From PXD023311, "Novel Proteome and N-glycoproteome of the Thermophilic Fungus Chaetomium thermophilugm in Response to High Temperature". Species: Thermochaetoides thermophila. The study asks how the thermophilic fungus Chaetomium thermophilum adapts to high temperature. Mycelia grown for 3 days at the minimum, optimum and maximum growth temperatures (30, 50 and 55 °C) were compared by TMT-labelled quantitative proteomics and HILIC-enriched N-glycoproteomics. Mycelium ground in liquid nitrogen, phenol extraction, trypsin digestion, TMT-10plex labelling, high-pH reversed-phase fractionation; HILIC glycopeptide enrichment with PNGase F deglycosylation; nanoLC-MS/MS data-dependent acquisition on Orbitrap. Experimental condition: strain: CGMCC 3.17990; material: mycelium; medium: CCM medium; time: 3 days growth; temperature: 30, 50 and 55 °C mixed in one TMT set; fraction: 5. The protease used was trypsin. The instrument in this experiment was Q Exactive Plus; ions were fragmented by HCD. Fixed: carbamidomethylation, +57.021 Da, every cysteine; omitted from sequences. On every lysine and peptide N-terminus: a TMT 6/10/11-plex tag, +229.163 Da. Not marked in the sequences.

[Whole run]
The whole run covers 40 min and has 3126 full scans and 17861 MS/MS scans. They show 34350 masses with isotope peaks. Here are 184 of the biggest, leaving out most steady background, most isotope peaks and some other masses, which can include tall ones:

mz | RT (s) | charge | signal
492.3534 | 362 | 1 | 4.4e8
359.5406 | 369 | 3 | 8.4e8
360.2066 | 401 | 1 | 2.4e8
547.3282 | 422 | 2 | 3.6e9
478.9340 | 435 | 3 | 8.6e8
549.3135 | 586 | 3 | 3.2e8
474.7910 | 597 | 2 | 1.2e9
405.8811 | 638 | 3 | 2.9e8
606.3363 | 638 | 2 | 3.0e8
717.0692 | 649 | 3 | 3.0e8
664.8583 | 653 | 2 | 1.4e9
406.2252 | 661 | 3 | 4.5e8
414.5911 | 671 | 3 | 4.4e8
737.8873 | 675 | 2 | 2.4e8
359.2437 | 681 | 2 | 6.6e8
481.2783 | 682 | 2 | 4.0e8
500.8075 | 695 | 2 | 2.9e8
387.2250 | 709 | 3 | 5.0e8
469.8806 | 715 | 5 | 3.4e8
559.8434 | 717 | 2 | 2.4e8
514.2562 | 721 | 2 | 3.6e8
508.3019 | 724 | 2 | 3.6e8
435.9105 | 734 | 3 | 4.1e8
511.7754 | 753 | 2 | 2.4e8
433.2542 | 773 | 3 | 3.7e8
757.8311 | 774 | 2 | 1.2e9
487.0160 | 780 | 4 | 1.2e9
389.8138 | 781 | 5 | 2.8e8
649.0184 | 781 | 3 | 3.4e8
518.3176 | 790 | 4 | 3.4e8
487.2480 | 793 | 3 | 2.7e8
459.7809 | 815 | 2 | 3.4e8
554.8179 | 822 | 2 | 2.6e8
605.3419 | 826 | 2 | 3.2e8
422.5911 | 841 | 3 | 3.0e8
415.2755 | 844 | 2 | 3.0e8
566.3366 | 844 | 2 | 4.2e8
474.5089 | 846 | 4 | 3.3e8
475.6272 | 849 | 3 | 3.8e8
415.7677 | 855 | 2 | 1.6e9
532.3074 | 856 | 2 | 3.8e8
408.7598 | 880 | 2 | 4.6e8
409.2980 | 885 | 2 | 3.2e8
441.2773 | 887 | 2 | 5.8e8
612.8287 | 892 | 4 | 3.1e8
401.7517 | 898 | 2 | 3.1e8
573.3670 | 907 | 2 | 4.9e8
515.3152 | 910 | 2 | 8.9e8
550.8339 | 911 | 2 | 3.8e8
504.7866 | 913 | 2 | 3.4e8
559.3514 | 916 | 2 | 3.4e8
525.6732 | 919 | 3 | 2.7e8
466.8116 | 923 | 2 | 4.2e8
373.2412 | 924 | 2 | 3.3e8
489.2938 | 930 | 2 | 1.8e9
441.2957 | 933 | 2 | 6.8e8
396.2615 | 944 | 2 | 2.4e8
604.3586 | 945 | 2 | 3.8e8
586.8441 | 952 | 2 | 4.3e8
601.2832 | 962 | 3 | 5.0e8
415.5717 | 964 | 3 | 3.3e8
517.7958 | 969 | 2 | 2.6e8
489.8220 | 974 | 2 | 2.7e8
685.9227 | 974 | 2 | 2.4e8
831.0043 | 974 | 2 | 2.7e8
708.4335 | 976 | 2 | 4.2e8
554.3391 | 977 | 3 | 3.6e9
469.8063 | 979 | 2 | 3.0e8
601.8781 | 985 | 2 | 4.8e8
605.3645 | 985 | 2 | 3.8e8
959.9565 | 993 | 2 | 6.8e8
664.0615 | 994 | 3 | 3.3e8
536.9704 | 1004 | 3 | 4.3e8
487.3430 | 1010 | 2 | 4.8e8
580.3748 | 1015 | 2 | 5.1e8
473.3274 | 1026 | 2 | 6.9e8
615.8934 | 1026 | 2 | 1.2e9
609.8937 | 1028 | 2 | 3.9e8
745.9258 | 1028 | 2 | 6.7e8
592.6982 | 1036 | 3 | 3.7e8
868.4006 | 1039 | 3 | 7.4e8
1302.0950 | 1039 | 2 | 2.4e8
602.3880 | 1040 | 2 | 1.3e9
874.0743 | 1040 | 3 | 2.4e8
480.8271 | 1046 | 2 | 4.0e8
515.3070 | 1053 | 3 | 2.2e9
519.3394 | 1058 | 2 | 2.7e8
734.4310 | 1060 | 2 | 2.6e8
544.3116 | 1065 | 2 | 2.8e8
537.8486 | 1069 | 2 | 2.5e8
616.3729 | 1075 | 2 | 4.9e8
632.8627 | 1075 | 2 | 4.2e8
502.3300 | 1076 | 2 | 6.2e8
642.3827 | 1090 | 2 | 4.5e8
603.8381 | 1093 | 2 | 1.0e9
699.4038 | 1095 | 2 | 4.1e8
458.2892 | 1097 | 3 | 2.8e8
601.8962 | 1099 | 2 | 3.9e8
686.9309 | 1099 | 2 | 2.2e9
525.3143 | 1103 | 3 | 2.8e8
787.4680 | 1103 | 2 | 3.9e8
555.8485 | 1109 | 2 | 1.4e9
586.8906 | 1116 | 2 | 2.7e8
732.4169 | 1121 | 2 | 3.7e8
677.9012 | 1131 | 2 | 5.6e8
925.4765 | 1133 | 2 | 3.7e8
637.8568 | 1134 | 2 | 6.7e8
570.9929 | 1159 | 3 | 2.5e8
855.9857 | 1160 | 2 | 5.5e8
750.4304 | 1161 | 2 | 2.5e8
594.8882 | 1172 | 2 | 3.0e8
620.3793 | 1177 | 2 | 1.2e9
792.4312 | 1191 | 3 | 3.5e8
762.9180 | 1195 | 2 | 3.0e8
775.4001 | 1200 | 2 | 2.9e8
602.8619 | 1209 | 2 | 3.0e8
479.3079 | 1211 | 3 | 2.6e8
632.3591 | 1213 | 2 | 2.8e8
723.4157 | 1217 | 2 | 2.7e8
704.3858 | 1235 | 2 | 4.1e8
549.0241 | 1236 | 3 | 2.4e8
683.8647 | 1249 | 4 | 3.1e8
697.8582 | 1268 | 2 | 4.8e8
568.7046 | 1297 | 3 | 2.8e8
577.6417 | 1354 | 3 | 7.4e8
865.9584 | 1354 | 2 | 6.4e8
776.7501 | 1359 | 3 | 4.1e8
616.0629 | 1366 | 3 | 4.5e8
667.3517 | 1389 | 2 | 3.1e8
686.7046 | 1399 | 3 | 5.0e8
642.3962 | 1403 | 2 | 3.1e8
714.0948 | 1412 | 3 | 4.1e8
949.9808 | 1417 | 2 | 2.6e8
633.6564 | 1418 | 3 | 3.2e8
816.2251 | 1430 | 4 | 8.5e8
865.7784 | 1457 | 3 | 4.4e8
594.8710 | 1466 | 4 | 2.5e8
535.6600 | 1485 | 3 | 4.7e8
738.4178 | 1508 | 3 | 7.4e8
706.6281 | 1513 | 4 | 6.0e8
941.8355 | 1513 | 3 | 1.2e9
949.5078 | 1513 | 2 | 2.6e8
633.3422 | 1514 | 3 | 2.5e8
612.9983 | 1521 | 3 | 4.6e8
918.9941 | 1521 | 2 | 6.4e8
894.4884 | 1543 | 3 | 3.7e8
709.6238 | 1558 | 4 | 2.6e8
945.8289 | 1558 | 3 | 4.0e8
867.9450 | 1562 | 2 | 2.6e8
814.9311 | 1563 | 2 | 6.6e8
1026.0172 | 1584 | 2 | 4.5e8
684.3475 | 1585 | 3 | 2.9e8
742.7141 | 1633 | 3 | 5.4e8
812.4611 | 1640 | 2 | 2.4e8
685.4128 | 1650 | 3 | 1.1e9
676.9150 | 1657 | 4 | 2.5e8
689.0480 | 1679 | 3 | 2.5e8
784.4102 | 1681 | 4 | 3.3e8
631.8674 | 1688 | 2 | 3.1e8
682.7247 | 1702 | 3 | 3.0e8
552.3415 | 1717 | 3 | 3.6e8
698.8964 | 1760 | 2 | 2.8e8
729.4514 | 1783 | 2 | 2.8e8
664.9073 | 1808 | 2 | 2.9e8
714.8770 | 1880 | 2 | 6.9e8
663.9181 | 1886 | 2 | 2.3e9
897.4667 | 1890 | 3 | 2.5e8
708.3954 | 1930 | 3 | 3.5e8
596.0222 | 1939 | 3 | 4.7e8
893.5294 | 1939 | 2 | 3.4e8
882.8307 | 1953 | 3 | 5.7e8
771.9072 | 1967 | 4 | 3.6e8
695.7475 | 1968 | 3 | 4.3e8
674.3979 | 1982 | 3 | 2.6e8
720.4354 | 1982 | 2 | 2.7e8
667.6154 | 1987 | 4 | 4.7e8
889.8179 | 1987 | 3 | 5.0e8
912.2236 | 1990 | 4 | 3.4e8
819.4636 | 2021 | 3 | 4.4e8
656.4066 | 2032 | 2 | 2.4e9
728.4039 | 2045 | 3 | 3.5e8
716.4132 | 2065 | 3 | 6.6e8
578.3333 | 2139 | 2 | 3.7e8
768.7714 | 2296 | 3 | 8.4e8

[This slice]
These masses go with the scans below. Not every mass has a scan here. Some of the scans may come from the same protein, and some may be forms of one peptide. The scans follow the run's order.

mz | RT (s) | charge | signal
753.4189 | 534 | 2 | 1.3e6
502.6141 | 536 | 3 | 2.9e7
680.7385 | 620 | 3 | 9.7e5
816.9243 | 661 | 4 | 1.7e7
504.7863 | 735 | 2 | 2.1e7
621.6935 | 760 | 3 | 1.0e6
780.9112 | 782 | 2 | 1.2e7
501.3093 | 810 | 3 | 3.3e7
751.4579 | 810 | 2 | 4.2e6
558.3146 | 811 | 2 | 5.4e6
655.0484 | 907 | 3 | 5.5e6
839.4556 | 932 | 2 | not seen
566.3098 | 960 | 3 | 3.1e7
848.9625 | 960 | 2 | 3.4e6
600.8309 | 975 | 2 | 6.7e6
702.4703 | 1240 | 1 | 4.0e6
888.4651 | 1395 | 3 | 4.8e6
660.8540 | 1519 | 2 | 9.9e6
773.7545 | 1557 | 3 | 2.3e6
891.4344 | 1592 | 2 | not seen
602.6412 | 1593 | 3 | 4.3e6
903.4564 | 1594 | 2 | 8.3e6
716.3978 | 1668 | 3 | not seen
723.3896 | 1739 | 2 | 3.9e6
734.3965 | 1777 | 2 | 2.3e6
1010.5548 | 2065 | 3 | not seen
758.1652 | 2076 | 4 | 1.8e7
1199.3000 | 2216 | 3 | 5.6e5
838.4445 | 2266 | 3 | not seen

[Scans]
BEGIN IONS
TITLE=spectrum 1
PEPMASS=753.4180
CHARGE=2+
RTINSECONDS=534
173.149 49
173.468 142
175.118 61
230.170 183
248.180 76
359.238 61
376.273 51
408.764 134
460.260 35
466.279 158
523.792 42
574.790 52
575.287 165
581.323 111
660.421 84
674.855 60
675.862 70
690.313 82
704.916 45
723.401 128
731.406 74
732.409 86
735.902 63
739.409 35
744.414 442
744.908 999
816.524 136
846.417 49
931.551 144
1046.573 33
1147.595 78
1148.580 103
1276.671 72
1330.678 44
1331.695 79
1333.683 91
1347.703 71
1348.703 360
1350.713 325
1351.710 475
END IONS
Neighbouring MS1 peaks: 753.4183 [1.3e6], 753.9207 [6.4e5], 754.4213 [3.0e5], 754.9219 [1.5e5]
Candidates, best first:
#1 TEDDRGNLK (confidence 98%)
Identified fragments:
ion	m/z
y1+	376.273
y4+	660.421
y5+	816.524
y5++	408.764
y6+	931.551
y6++	466.279
y7+	1046.573
y7++	523.792
b2+	460.260
b3+	575.287
b4+	690.313
b5+	846.417
precursor-H2O++	744.414
precursor-NH3++	744.908
cleaved tag	230.170

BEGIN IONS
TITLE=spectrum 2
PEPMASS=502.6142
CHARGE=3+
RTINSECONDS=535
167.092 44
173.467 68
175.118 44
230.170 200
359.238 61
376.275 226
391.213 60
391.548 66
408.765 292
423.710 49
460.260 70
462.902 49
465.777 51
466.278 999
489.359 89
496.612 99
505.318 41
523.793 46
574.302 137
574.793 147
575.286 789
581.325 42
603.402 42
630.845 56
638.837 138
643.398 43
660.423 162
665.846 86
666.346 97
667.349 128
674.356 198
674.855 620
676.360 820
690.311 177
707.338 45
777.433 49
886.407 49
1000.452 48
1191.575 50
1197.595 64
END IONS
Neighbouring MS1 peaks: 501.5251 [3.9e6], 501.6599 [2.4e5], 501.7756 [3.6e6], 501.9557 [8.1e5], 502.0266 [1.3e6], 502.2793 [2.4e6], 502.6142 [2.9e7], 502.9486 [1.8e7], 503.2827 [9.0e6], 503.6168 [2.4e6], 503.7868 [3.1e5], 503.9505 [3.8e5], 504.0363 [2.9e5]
The same neutral mass as scan 1, at another charge and at about the same time. Recurring here: scan 1's b2+, b3+, b4+, y1+, y4+, y5++, y6++ and y7++.
Candidates, best first:
#1 TEDDRGNLK (confidence 99%)
Identified fragments:
ion	m/z
y1+	376.275
y2+	489.359
y3+	603.402
y4+	660.423
y5++	408.765
y6++	466.278
y7++	523.793
b2+	460.260
b3+	575.286
b4+	690.311
b5++	423.710
y4-NH3+	643.398
b6-NH3+	886.407
b7-NH3+	1000.452
precursor-H2O+++	496.612
cleaved tag	230.170

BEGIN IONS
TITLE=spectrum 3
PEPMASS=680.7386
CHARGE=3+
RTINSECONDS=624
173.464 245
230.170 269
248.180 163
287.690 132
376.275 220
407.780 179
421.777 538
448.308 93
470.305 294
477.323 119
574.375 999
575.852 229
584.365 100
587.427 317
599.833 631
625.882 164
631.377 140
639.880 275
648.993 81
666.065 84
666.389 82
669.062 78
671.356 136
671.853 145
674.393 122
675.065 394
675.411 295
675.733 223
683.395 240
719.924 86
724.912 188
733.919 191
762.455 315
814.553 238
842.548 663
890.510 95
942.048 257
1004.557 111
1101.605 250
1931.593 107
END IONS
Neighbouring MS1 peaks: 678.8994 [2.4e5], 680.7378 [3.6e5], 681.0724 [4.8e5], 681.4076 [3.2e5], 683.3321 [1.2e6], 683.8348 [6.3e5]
Candidates, best first:
#1 KPSAPPNQSTPTK (confidence 99%)
Identified fragments:
ion	m/z
y1+	376.275
y2+	477.323
y3+	574.375
y3++	287.690
y5+	762.455
y6+	890.510
y7+	1004.557
y8+	1101.605
y9++	599.833
b1+	587.427
b4+	842.548
b4++	421.777
b5++	470.305
b7++	575.852
b8++	639.880
b9++	683.395
b10++	733.919
b9-H2O++	674.393
b10-H2O++	724.912
a4+	814.553
precursor-NH3+++	675.065
cleaved tag	230.170

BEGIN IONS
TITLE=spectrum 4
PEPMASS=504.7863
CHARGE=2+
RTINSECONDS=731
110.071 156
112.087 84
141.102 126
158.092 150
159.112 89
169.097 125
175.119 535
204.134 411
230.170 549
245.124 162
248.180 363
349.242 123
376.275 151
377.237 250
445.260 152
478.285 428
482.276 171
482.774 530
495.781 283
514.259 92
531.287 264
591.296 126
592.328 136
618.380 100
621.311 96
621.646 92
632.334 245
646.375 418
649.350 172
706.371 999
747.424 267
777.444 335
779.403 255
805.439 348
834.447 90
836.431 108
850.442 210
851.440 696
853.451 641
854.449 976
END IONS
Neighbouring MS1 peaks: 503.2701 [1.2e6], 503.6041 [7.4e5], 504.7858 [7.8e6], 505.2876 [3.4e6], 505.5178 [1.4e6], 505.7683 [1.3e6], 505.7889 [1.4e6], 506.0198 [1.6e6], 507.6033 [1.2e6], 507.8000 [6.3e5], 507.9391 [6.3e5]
Candidates, best first:
#1 FTPATSR (confidence 75%)
Identified fragments:
ion	m/z
y1+	175.119
y5+	531.287
y6+	632.334
b1+	377.237
b2+	478.285
b4+	646.375
b5+	747.424
b6+	834.447
y1-NH3+	158.092
y2-NH3+	245.124
y5-NH3+	514.259
a1+	349.242
a4+	618.380
precursor-H2O++	495.781
imm R-NH3	112.087
cleaved tag	230.170

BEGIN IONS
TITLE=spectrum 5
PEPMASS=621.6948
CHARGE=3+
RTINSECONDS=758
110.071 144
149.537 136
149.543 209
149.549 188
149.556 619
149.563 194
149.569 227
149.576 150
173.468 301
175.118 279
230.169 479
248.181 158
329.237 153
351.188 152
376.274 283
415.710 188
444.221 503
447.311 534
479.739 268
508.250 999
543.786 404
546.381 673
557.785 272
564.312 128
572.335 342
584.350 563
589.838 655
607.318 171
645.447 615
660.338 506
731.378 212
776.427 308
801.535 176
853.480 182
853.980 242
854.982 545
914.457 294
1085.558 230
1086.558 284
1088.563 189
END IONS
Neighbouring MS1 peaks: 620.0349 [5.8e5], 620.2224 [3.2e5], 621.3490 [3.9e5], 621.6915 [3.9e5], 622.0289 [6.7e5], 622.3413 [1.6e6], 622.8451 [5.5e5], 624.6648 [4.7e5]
Candidates, best first: unassigned

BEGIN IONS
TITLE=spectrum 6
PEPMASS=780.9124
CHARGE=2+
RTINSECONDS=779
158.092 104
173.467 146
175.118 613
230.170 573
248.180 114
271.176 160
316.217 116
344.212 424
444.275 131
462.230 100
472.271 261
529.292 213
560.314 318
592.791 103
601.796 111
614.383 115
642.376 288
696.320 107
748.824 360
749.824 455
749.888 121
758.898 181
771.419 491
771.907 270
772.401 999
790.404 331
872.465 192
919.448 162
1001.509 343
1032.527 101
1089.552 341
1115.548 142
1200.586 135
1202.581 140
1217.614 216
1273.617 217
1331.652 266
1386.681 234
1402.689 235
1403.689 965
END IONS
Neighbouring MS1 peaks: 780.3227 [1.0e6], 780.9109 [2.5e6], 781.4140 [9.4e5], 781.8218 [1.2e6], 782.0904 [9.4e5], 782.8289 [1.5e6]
Candidates, best first:
#1 NQGLETENSALR (confidence 99%)
Identified fragments:
ion	m/z
y1+	175.118
y5+	560.314
y7+	790.404
y8+	919.448
y9+	1032.527
y10+	1089.552
y11+	1217.614
b1+	344.212
b2+	472.271
b3+	529.292
b4+	642.376
b5+	771.419
b6+	872.465
b7+	1001.509
b8+	1115.548
b9+	1202.581
b10+	1273.617
y1-NH3+	158.092
y2-NH3+	271.176
y11-NH3+	1200.586
a1+	316.217
a2+	444.275
a4+	614.383
precursor-H2O++	771.907
precursor-NH3++	772.401
cleaved tag	230.170

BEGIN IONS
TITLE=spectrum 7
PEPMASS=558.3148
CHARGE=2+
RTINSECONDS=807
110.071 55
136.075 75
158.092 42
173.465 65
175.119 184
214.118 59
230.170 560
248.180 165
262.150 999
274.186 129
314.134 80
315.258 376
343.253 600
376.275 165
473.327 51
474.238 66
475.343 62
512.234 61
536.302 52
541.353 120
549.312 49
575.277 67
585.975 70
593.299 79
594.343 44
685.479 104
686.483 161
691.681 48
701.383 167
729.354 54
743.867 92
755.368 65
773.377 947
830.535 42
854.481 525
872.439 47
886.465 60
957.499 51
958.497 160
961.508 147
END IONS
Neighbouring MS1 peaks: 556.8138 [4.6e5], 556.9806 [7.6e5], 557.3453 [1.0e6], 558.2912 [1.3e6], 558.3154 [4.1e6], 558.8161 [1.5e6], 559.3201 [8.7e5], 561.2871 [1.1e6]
Candidates, best first:
#1 IPTPTDSR (confidence 55%)
Identified fragments:
ion	m/z
y1+	175.119
y2+	262.150
y5+	575.277
y7+	773.377
b1+	343.253
b3+	541.353
b6+	854.481
y1-NH3+	158.092
y7-H2O+	755.368
a1+	315.258
precursor-H2O++	549.312
int. PTD	314.134
int. PTPTD	512.234
cleaved tag	230.170

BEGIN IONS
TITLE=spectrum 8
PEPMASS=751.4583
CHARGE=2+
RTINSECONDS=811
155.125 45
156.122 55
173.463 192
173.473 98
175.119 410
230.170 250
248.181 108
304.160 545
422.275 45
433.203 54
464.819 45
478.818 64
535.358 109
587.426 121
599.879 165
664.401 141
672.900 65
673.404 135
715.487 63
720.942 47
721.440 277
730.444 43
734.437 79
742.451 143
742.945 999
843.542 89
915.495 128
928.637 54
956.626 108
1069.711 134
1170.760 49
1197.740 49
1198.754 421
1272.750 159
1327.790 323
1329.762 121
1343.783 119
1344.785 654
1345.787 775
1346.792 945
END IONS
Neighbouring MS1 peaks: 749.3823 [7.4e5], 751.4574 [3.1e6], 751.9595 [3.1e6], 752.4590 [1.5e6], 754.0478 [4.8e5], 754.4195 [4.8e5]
Candidates, best first:
#1 KQQLLEER (confidence 99%)
Identified fragments:
ion	m/z
y1+	175.119
y2+	304.160
y3+	433.203
y7+	915.495
b1+	587.426
b2+	715.487
b3+	843.542
b4+	956.626
b4++	478.818
b5+	1069.711
b5++	535.358
b6+	1198.754
b6++	599.879
b7+	1327.790
b7++	664.401
a4+	928.637
a6+	1170.760
precursor-H2O++	742.451
precursor-NH3++	742.945
cleaved tag	230.170

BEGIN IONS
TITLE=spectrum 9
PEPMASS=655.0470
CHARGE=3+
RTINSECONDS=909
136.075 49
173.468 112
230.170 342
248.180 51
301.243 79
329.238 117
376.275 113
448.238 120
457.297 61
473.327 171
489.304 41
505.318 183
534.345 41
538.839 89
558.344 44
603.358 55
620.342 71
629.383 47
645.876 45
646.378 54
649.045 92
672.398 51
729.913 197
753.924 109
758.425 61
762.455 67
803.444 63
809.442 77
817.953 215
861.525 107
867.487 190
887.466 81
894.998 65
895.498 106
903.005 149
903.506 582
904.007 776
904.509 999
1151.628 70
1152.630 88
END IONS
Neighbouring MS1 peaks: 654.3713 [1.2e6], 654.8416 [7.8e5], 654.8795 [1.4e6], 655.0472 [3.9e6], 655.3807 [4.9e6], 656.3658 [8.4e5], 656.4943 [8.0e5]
Candidates, best first:
#1 VQTAEEVKDEK (confidence 99%)
Identified fragments:
ion	m/z
y1+	376.275
y2+	505.318
y3+	620.342
y4++	489.304
y5++	538.839
y6++	603.358
y9++	753.924
y10++	817.953
b1+	329.238
b2+	457.297
b3+	558.344
b4+	629.383
b5+	758.425
b6+	887.466
b8++	672.398
b9++	729.913
y10-NH3++	809.442
a1+	301.243
precursor-H2O+++	649.045
cleaved tag	230.170

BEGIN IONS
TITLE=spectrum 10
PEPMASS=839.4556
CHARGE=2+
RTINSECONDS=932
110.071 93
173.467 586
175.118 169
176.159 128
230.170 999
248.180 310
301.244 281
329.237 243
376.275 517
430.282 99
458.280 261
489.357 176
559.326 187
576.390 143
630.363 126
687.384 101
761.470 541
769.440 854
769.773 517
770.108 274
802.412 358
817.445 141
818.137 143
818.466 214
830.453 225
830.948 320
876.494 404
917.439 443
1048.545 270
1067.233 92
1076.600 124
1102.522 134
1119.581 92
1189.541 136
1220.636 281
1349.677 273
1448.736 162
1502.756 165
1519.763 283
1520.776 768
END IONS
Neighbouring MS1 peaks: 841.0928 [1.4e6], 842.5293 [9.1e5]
Candidates, best first:
#1 VETAGDDANSLK (confidence 99%)
Identified fragments:
ion	m/z
y1+	376.275
y2+	489.357
y3+	576.390
y5+	761.470
y6+	876.494
y8+	1048.545
y9+	1119.581
y10+	1220.636
y11+	1349.677
b1+	329.237
b2+	458.280
b3+	559.326
b4+	630.363
b5+	687.384
b6+	802.412
b7+	917.439
b9+	1102.522
b10+	1189.541
a1+	301.244
a2+	430.282
precursor-H2O++	830.453
precursor-NH3++	830.948
cleaved tag	230.170

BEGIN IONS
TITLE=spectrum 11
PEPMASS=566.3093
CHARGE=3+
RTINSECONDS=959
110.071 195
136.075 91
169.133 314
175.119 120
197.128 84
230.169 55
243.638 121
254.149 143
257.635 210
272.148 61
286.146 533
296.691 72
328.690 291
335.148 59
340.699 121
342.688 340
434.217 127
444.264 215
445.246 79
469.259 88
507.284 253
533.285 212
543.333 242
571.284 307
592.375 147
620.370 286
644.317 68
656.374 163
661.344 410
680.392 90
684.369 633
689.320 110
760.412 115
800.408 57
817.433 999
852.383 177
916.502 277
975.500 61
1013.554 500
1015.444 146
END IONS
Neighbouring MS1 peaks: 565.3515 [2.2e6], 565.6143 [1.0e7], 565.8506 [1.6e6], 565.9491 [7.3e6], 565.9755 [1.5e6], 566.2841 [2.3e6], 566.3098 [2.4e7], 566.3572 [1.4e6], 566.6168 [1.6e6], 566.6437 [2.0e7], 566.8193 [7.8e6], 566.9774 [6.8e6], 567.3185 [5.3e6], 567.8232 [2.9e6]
Candidates, best first:
#1 M[Oxidation]HGLPVGVQVVCR (confidence 99%)
Identified fragments:
ion	m/z
y1+	175.119
y2+	335.148
y3+	434.217
y4+	533.285
y5+	661.344
y6+	760.412
y7+	817.433
y8+	916.502
y9+	1013.554
y9++	507.284
b2++	257.635
b3+	571.284
b3++	286.146
b4+	684.369
b4++	342.688
b7++	469.259
y5-NH3+	644.317
y7-NH3+	800.408
b4-CH4SO+	620.370
a4+	656.374
int. PV-CO	169.133
int. PV	197.128
int. PVG	254.149
imm H	110.071
cleaved tag	230.169

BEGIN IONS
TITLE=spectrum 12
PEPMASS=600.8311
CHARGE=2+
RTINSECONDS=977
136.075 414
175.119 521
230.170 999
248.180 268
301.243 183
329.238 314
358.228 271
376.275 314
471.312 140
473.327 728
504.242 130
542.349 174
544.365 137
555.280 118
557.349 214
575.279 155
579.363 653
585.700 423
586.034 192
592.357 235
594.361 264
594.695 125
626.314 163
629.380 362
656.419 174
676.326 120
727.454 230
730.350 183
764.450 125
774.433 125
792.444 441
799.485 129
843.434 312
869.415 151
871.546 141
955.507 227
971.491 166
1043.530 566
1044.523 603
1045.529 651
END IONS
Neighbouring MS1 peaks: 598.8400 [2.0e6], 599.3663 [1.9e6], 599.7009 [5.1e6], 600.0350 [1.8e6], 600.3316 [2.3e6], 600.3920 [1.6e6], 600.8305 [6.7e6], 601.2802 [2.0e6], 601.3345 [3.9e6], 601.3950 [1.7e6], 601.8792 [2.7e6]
Candidates, best first:
#1 QLASYYAR (confidence 99%)
Identified fragments:
ion	m/z
y1+	175.119
y6+	730.350
y7+	843.434
b1+	358.228
b2+	471.312
b3+	542.349
b4+	629.380
b5+	792.444
b6+	955.507
b5-H2O+	774.433
a5+	764.450
imm Y	136.075
cleaved tag	230.170

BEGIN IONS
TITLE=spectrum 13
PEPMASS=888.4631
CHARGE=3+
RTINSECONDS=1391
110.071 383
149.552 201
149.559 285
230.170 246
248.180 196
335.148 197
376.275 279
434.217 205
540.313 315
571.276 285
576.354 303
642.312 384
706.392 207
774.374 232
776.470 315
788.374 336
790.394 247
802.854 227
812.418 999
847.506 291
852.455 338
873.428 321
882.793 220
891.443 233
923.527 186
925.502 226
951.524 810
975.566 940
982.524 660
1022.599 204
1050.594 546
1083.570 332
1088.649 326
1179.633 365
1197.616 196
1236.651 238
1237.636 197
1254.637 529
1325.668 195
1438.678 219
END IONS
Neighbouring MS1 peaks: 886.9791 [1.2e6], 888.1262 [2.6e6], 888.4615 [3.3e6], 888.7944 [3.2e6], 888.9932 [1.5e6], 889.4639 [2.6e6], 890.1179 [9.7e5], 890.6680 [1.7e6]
Candidates, best first:
#1 DNSMLTFQGSQHLGAASIAEK (confidence 99%)
Identified fragments:
ion	m/z
y1+	376.275
y3+	576.354
y5+	776.470
y6+	847.506
y8+	975.566
y9+	1088.649
b5+	790.394
b6+	891.443
b11+	1438.678
b12++	788.374
b14++	873.428
precursor-NH3+++	882.793
imm H	110.071
cleaved tag	230.170

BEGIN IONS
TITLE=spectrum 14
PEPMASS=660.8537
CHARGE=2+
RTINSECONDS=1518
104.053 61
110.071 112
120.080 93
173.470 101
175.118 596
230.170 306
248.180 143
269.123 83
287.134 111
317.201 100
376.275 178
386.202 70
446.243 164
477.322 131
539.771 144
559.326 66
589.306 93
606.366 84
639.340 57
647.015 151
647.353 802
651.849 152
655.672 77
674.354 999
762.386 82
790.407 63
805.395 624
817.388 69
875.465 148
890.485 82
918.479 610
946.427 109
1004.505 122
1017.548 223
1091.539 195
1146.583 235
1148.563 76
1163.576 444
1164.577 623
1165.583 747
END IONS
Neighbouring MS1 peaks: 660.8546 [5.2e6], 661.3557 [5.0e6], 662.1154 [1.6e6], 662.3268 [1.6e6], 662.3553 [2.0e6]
Candidates, best first:
#1 SELDMLVER (confidence 99%)
Identified fragments:
ion	m/z
y1+	175.118
y5+	647.353
y6+	762.386
y7+	875.465
y8+	1004.505
b1+	317.201
b2+	446.243
b3+	559.326
b4+	674.354
b5+	805.395
b6+	918.479
b7+	1017.548
b8+	1146.583
y2-NH3+	287.134
y3-NH3+	386.202
a6+	890.485
precursor-H2O++	651.849
imm M	104.053
cleaved tag	230.170

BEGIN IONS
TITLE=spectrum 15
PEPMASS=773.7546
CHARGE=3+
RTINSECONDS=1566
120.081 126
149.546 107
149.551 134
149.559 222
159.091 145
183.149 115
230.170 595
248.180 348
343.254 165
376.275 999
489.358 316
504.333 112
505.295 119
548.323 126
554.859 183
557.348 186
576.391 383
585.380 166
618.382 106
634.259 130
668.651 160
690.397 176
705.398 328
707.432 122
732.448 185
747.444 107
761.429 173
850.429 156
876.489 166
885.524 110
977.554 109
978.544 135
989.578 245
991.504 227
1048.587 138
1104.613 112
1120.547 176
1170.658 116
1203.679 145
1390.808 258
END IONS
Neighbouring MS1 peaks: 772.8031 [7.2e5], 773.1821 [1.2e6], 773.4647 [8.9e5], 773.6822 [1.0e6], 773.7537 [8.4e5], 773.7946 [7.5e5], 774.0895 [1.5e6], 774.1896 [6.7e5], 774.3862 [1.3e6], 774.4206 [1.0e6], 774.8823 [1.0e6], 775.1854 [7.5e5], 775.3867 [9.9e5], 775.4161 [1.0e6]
Candidates, best first:
#1 SLATNM[Oxidation]AGEPLIEEEIK (confidence 90%)
Identified fragments:
ion	m/z
y1+	376.275
y2+	489.358
y4+	747.444
y5+	876.489
y6+	989.578
b8+	991.504
b9+	1120.547
cleaved tag	230.170

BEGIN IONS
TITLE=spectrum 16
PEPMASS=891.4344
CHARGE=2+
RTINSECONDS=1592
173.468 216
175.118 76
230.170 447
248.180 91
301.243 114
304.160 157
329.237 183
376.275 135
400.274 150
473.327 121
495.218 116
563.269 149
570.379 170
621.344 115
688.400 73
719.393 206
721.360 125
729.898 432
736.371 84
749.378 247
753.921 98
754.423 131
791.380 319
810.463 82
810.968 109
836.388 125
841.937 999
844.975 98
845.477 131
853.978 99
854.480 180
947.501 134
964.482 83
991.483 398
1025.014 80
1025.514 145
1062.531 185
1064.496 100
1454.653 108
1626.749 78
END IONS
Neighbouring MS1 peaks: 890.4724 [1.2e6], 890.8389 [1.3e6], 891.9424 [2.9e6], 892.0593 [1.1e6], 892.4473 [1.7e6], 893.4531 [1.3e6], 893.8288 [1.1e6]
Candidates, best first:
#1 MSDIDPIFSQDER (confidence 90%)
Identified fragments:
ion	m/z
y1+	175.118
y2+	304.160
y8+	991.483
b3+	563.269
b5+	791.380
cleaved tag	230.170

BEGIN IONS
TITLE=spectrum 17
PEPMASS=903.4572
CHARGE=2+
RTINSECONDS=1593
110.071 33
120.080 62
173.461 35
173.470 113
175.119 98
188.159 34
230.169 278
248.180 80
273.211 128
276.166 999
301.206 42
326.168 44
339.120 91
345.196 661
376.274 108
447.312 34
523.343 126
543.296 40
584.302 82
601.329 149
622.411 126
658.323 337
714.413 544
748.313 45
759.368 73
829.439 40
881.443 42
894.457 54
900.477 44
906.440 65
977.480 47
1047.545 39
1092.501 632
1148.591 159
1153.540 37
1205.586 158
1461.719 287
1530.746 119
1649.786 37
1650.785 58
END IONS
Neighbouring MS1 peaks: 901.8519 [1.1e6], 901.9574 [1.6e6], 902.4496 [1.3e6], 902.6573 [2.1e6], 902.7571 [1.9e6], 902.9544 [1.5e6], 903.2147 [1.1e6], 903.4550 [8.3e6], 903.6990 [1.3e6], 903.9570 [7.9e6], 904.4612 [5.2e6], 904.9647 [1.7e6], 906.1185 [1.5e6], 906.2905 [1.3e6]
Candidates, best first:
#1 DPTDTFADIPLDTR (confidence 99%)
Identified fragments:
ion	m/z
y1+	175.119
y2+	276.166
y5+	601.329
y6+	714.413
y7+	829.439
y8+	900.477
y9+	1047.545
y10+	1148.591
y13+	1461.719
b1+	345.196
b3+	543.296
b4+	658.323
b5+	759.368
b6+	906.440
b7+	977.480
b8+	1092.501
b9+	1205.586
b12+	1530.746
y5-NH3+	584.302
precursor-H2O++	894.457
int. DIP	326.168
imm F	120.080
cleaved tag	230.169

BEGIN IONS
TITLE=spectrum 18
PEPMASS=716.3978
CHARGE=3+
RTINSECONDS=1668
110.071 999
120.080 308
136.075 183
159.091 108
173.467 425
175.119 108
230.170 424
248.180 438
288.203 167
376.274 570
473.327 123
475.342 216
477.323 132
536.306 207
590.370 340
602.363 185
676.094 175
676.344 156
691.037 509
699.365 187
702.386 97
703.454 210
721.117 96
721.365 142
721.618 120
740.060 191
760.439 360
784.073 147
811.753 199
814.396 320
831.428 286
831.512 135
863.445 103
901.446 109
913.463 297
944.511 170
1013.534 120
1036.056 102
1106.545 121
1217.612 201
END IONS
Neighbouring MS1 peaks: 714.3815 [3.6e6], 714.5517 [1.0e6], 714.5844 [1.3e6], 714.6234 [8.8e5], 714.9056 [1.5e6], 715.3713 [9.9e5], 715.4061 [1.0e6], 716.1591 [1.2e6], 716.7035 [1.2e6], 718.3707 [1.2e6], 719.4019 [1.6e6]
Candidates, best first:
#1 LTEEELSEGVQLDVK (confidence 99%)
Identified fragments:
ion	m/z
y1+	376.274
y2+	475.342
y3+	590.370
y4+	703.454
y5+	831.512
b4+	702.386
b5+	831.428
b6+	944.511
b9+	1217.612
b7-H2O+	1013.534
cleaved tag	230.170

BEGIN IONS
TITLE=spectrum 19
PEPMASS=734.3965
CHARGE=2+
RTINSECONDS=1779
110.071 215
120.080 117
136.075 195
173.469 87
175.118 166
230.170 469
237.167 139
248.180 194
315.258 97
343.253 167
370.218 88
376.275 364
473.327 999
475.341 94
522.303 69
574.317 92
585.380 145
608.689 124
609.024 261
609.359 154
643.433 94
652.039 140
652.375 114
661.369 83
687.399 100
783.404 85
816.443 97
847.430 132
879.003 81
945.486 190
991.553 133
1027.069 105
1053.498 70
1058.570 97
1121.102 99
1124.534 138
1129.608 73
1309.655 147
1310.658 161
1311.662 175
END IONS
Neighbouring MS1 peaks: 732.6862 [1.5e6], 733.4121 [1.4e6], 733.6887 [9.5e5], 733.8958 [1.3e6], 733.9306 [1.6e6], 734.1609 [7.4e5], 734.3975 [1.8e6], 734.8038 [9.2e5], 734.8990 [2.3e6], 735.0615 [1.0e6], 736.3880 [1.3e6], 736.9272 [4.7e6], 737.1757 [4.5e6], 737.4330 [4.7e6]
Candidates, best first:
#1 LASWEELAYR via the M+1 peak (confidence 99%)
Identified fragments:
ion	m/z
y1+	175.118
y4+	522.303
y8+	1053.498
y9+	1124.534
b1+	343.253
b4+	687.399
b5+	816.443
b6+	945.486
b7+	1058.570
b8+	1129.608
a1+	315.258
a3+	473.327
imm Y	136.075
cleaved tag	230.170

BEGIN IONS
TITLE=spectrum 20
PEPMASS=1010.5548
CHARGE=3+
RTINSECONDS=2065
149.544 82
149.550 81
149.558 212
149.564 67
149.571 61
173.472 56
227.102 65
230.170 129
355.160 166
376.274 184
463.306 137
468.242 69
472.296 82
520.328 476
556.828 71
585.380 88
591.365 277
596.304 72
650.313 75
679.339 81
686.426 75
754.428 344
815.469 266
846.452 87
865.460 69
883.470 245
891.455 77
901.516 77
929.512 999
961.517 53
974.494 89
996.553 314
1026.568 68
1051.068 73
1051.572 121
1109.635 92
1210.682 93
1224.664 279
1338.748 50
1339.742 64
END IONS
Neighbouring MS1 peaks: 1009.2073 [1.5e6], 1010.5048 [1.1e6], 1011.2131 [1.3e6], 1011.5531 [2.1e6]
Candidates, best first:
#1 LEITENPPTPEQLQTILEYAGSK (confidence 99%)
Identified fragments:
ion	m/z
y1+	376.274
y2+	463.306
y3+	520.328
y4+	591.365
y5+	754.428
y6+	883.470
y7+	996.553
y8+	1109.635
y9+	1210.682
y10+	1338.748
y17++	1051.068
b2+	472.296
b3+	585.380
b4+	686.426
b5+	815.469
b6+	929.512
b7+	1026.568
b9+	1224.664
y6-H2O+	865.460
y13-NH3++	846.452
a6+	901.516
int. PE	227.102
int. PEQ	355.160
int. PEQL	468.242
int. PEQLQ	596.304
int. PPTPEQ	650.313
cleaved tag	230.170
y17++ M+1	1051.572
y10+ M+1	1339.742

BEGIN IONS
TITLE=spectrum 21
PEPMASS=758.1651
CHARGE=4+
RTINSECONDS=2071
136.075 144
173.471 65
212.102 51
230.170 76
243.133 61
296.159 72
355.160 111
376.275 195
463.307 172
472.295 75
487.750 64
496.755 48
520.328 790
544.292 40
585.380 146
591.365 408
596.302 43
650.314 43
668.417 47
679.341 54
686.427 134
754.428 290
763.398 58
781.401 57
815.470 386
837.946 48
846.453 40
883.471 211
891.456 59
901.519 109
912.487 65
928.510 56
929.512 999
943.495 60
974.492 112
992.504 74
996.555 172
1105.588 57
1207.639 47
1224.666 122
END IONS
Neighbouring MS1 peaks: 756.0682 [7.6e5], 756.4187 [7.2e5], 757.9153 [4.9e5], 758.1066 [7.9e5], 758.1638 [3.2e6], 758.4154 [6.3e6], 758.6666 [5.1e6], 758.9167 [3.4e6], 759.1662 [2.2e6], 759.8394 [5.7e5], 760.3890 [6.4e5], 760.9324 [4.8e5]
The same neutral mass as scan 20, at another charge and at about the same time. Recurring here: that scan's b9+, y1+, y2+, y3+, y4+, y5+, y6+ and y7+.
Candidates, best first:
#1 LEITENPPTPEQLQTILEYAGSK (confidence 99%)
Identified fragments:
ion	m/z
y1+	376.275
y2+	463.307
y3+	520.328
y4+	591.365
y5+	754.428
y6+	883.471
y7+	996.555
b2+	472.295
b3+	585.380
b4+	686.427
b5+	815.470
b6+	929.512
b9+	1224.666
y13-NH3++	846.453
b4-H2O+	668.417
b6-NH3+	912.487
b9-NH3+	1207.639
a6+	901.519
int. NP	212.102
int. EI	243.133
int. PPT	296.159
int. PEQ	355.160
int. PEQLQ	596.302
int. PPTPEQ	650.314
imm Y	136.075
cleaved tag	230.170

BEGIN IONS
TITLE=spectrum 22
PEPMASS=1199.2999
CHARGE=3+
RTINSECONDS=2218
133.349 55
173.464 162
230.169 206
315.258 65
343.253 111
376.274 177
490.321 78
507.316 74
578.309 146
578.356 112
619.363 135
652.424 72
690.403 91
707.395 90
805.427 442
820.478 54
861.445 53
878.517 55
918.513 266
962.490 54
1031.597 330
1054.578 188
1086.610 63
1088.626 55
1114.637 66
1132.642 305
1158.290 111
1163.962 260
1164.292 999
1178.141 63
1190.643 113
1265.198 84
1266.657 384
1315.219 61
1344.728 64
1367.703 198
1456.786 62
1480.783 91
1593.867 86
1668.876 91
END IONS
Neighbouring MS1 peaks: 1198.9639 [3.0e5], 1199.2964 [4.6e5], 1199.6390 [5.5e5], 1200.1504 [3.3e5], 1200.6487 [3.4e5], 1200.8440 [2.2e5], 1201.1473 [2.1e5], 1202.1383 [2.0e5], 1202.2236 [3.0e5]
Candidates, best first: unidentified
Some peaks fit a peptide that may have been co-isolated: LFEADLLTPDSFLEAMK (2+), giving y1+ 376.274, b2+ 490.321, y2+ 507.316, y3+ 578.356, b3+ 619.363, b4+ 690.403, y4+ 707.395, b5+ 805.427, y5+ 820.478, b6+ 918.513, b7+ 1031.597, y7+ 1054.578, b8+ 1132.642, y9+ 1266.657, b10+ 1344.728, y10+ 1367.703, y11+ 1480.783, y12+ 1593.867

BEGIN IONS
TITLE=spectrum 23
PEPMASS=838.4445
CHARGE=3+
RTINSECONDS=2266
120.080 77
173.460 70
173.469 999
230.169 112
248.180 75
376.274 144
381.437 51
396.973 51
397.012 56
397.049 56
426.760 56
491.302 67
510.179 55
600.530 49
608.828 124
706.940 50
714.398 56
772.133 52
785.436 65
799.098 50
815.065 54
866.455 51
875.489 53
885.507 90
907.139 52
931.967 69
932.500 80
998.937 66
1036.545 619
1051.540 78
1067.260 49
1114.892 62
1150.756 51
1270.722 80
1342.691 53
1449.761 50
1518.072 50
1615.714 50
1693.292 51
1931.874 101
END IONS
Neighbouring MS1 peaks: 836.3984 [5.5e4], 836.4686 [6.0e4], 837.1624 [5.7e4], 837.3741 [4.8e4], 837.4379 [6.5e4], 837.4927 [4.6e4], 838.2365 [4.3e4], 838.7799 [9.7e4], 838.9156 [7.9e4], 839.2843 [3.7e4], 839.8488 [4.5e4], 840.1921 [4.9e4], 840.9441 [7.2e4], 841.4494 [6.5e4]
Candidates, best first:
#1 N[Deamidated]NLAAAFVNAFVNAGFGNDK (confidence 55%)
#2 NN[Deamidated]LAAAFVNAFVNAGFGNDK (confidence 30%)
Positional isomers that this scan does not fully resolve.
Identified fragments for the leading candidate:
ion	m/z
y1+	376.274
y2+	491.302
y6+	866.455
y8+	1051.540
b5+	714.398
b6+	785.436
b7+	932.500
imm F	120.080
cleaved tag	230.169

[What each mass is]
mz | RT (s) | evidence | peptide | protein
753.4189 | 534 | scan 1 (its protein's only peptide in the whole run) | TEDDRGNLK | Phosphoribosylaminoimidazole carboxylase (G0SBU5) (rests on one peptide)
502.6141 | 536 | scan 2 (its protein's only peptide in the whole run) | TEDDRGNLK | Phosphoribosylaminoimidazole carboxylase (G0SBU5) (rests on one peptide)
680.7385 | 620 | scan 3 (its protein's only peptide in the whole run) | KPSAPPNQSTPTK | RNA polymerase II subunit B1 CTD phosphatase RPAP2 homolog (G0S870) (rests on one peptide)
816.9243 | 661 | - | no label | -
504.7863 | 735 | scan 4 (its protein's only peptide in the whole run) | FTPATSR (uncertain) | Kynurenine formamidase (G0S228), if the peptide is right (rests on one peptide)
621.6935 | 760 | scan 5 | no label | -
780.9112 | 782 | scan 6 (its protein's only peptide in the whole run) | NQGLETENSALR | BHLH domain-containing protein (G0S0U6) (rests on one peptide)
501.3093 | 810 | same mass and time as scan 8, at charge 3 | KQQLLEER | Small ribosomal subunit protein mS35 mitochondrial conserved domain-containing protein (G0S998)
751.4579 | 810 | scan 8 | KQQLLEER | Small ribosomal subunit protein mS35 mitochondrial conserved domain-containing protein (G0S998)
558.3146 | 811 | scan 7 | IPTPTDSR (uncertain) | Uncharacterized protein (G0SDB8), if the peptide is right
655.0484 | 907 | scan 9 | VQTAEEVKDEK | Altered inheritance of mitochondria protein 21 (G0SAM1)
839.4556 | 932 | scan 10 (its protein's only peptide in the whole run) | VETAGDDANSLK | General alpha-glucoside permease (G0S6X5) (rests on one peptide)
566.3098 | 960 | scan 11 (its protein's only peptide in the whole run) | M[Oxidation]HGLPVGVQVVCR | amidase (G0SD75) (rests on one peptide)
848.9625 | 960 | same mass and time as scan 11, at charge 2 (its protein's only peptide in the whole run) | M[Oxidation]HGLPVGVQVVCR | amidase (G0SD75) (rests on one peptide)
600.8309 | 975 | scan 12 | QLASYYAR | 26S proteasome regulatory subunit RPN1 (G0S5K9)
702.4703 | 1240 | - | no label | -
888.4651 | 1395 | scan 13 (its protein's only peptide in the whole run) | DNSMLTFQGSQHLGAASIAEK | Nuclear transport factor 2 (G0SAM3) (rests on one peptide)
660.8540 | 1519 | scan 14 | SELDMLVER | 26S proteasome regulatory subunit RPN1 (G0S5K9)
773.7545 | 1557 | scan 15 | SLATNM[Oxidation]AGEPLIEEEIK | Altered inheritance of mitochondria protein 21 (G0SAM1)
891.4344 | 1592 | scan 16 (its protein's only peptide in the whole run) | MSDIDPIFSQDER | Uncharacterized protein (G0SCS8) (rests on one peptide)
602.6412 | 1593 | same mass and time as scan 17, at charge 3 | DPTDTFADIPLDTR | Small ribosomal subunit protein mS35 mitochondrial conserved domain-containing protein (G0S998)
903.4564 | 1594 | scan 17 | DPTDTFADIPLDTR | Small ribosomal subunit protein mS35 mitochondrial conserved domain-containing protein (G0S998)
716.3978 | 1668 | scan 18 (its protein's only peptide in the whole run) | LTEEELSEGVQLDVK | Uncharacterized protein (G0S6X1) (rests on one peptide)
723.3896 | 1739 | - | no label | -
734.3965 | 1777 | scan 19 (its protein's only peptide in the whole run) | LASWEELAYR via the M+1 peak | Uncharacterized protein (G0SCS8) (rests on one peptide)
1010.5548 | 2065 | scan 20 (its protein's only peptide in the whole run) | LEITENPPTPEQLQTILEYAGSK | Thioredoxin-like protein (G0S1Q4) (rests on one peptide)
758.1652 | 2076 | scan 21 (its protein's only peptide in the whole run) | LEITENPPTPEQLQTILEYAGSK | Thioredoxin-like protein (G0S1Q4) (rests on one peptide)
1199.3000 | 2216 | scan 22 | no label | -
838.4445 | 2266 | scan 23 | N[Deamidated]NLAAAFVNAFVNAGFGNDK (site uncertain) | 26S proteasome regulatory subunit RPN1 (G0S5K9)

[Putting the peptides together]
- Scans 8 and 17: 2 peptides of Small ribosomal subunit protein mS35 mitochondrial conserved domain-containing protein (CTHT_0045060, G0S998, Chaetomium thermophilum). These scans cover residues 301-314 and 335-342 of its 392 residues.
- Scans 9 and 15: 2 peptides of Altered inheritance of mitochondria protein 21 (CTHT_0042770, G0SAM1, Chaetomium thermophilum). These scans cover residues 884-894 and 907-923 of its 936 residues.
- Scans 12, 14 and 23: 3 peptides of 26S proteasome regulatory subunit RPN1 (CTHT_0033320, G0S5K9, Chaetomium thermophilum). These scans cover residues 58-66, 374-393 and 739-746 of its 902 residues.
- Scans 16 and 19: 2 peptides of Uncharacterized protein (CTHT_0058290, G0SCS8, Chaetomium thermophilum). These scans cover residues 89-101 and 271-280 of its 960 residues.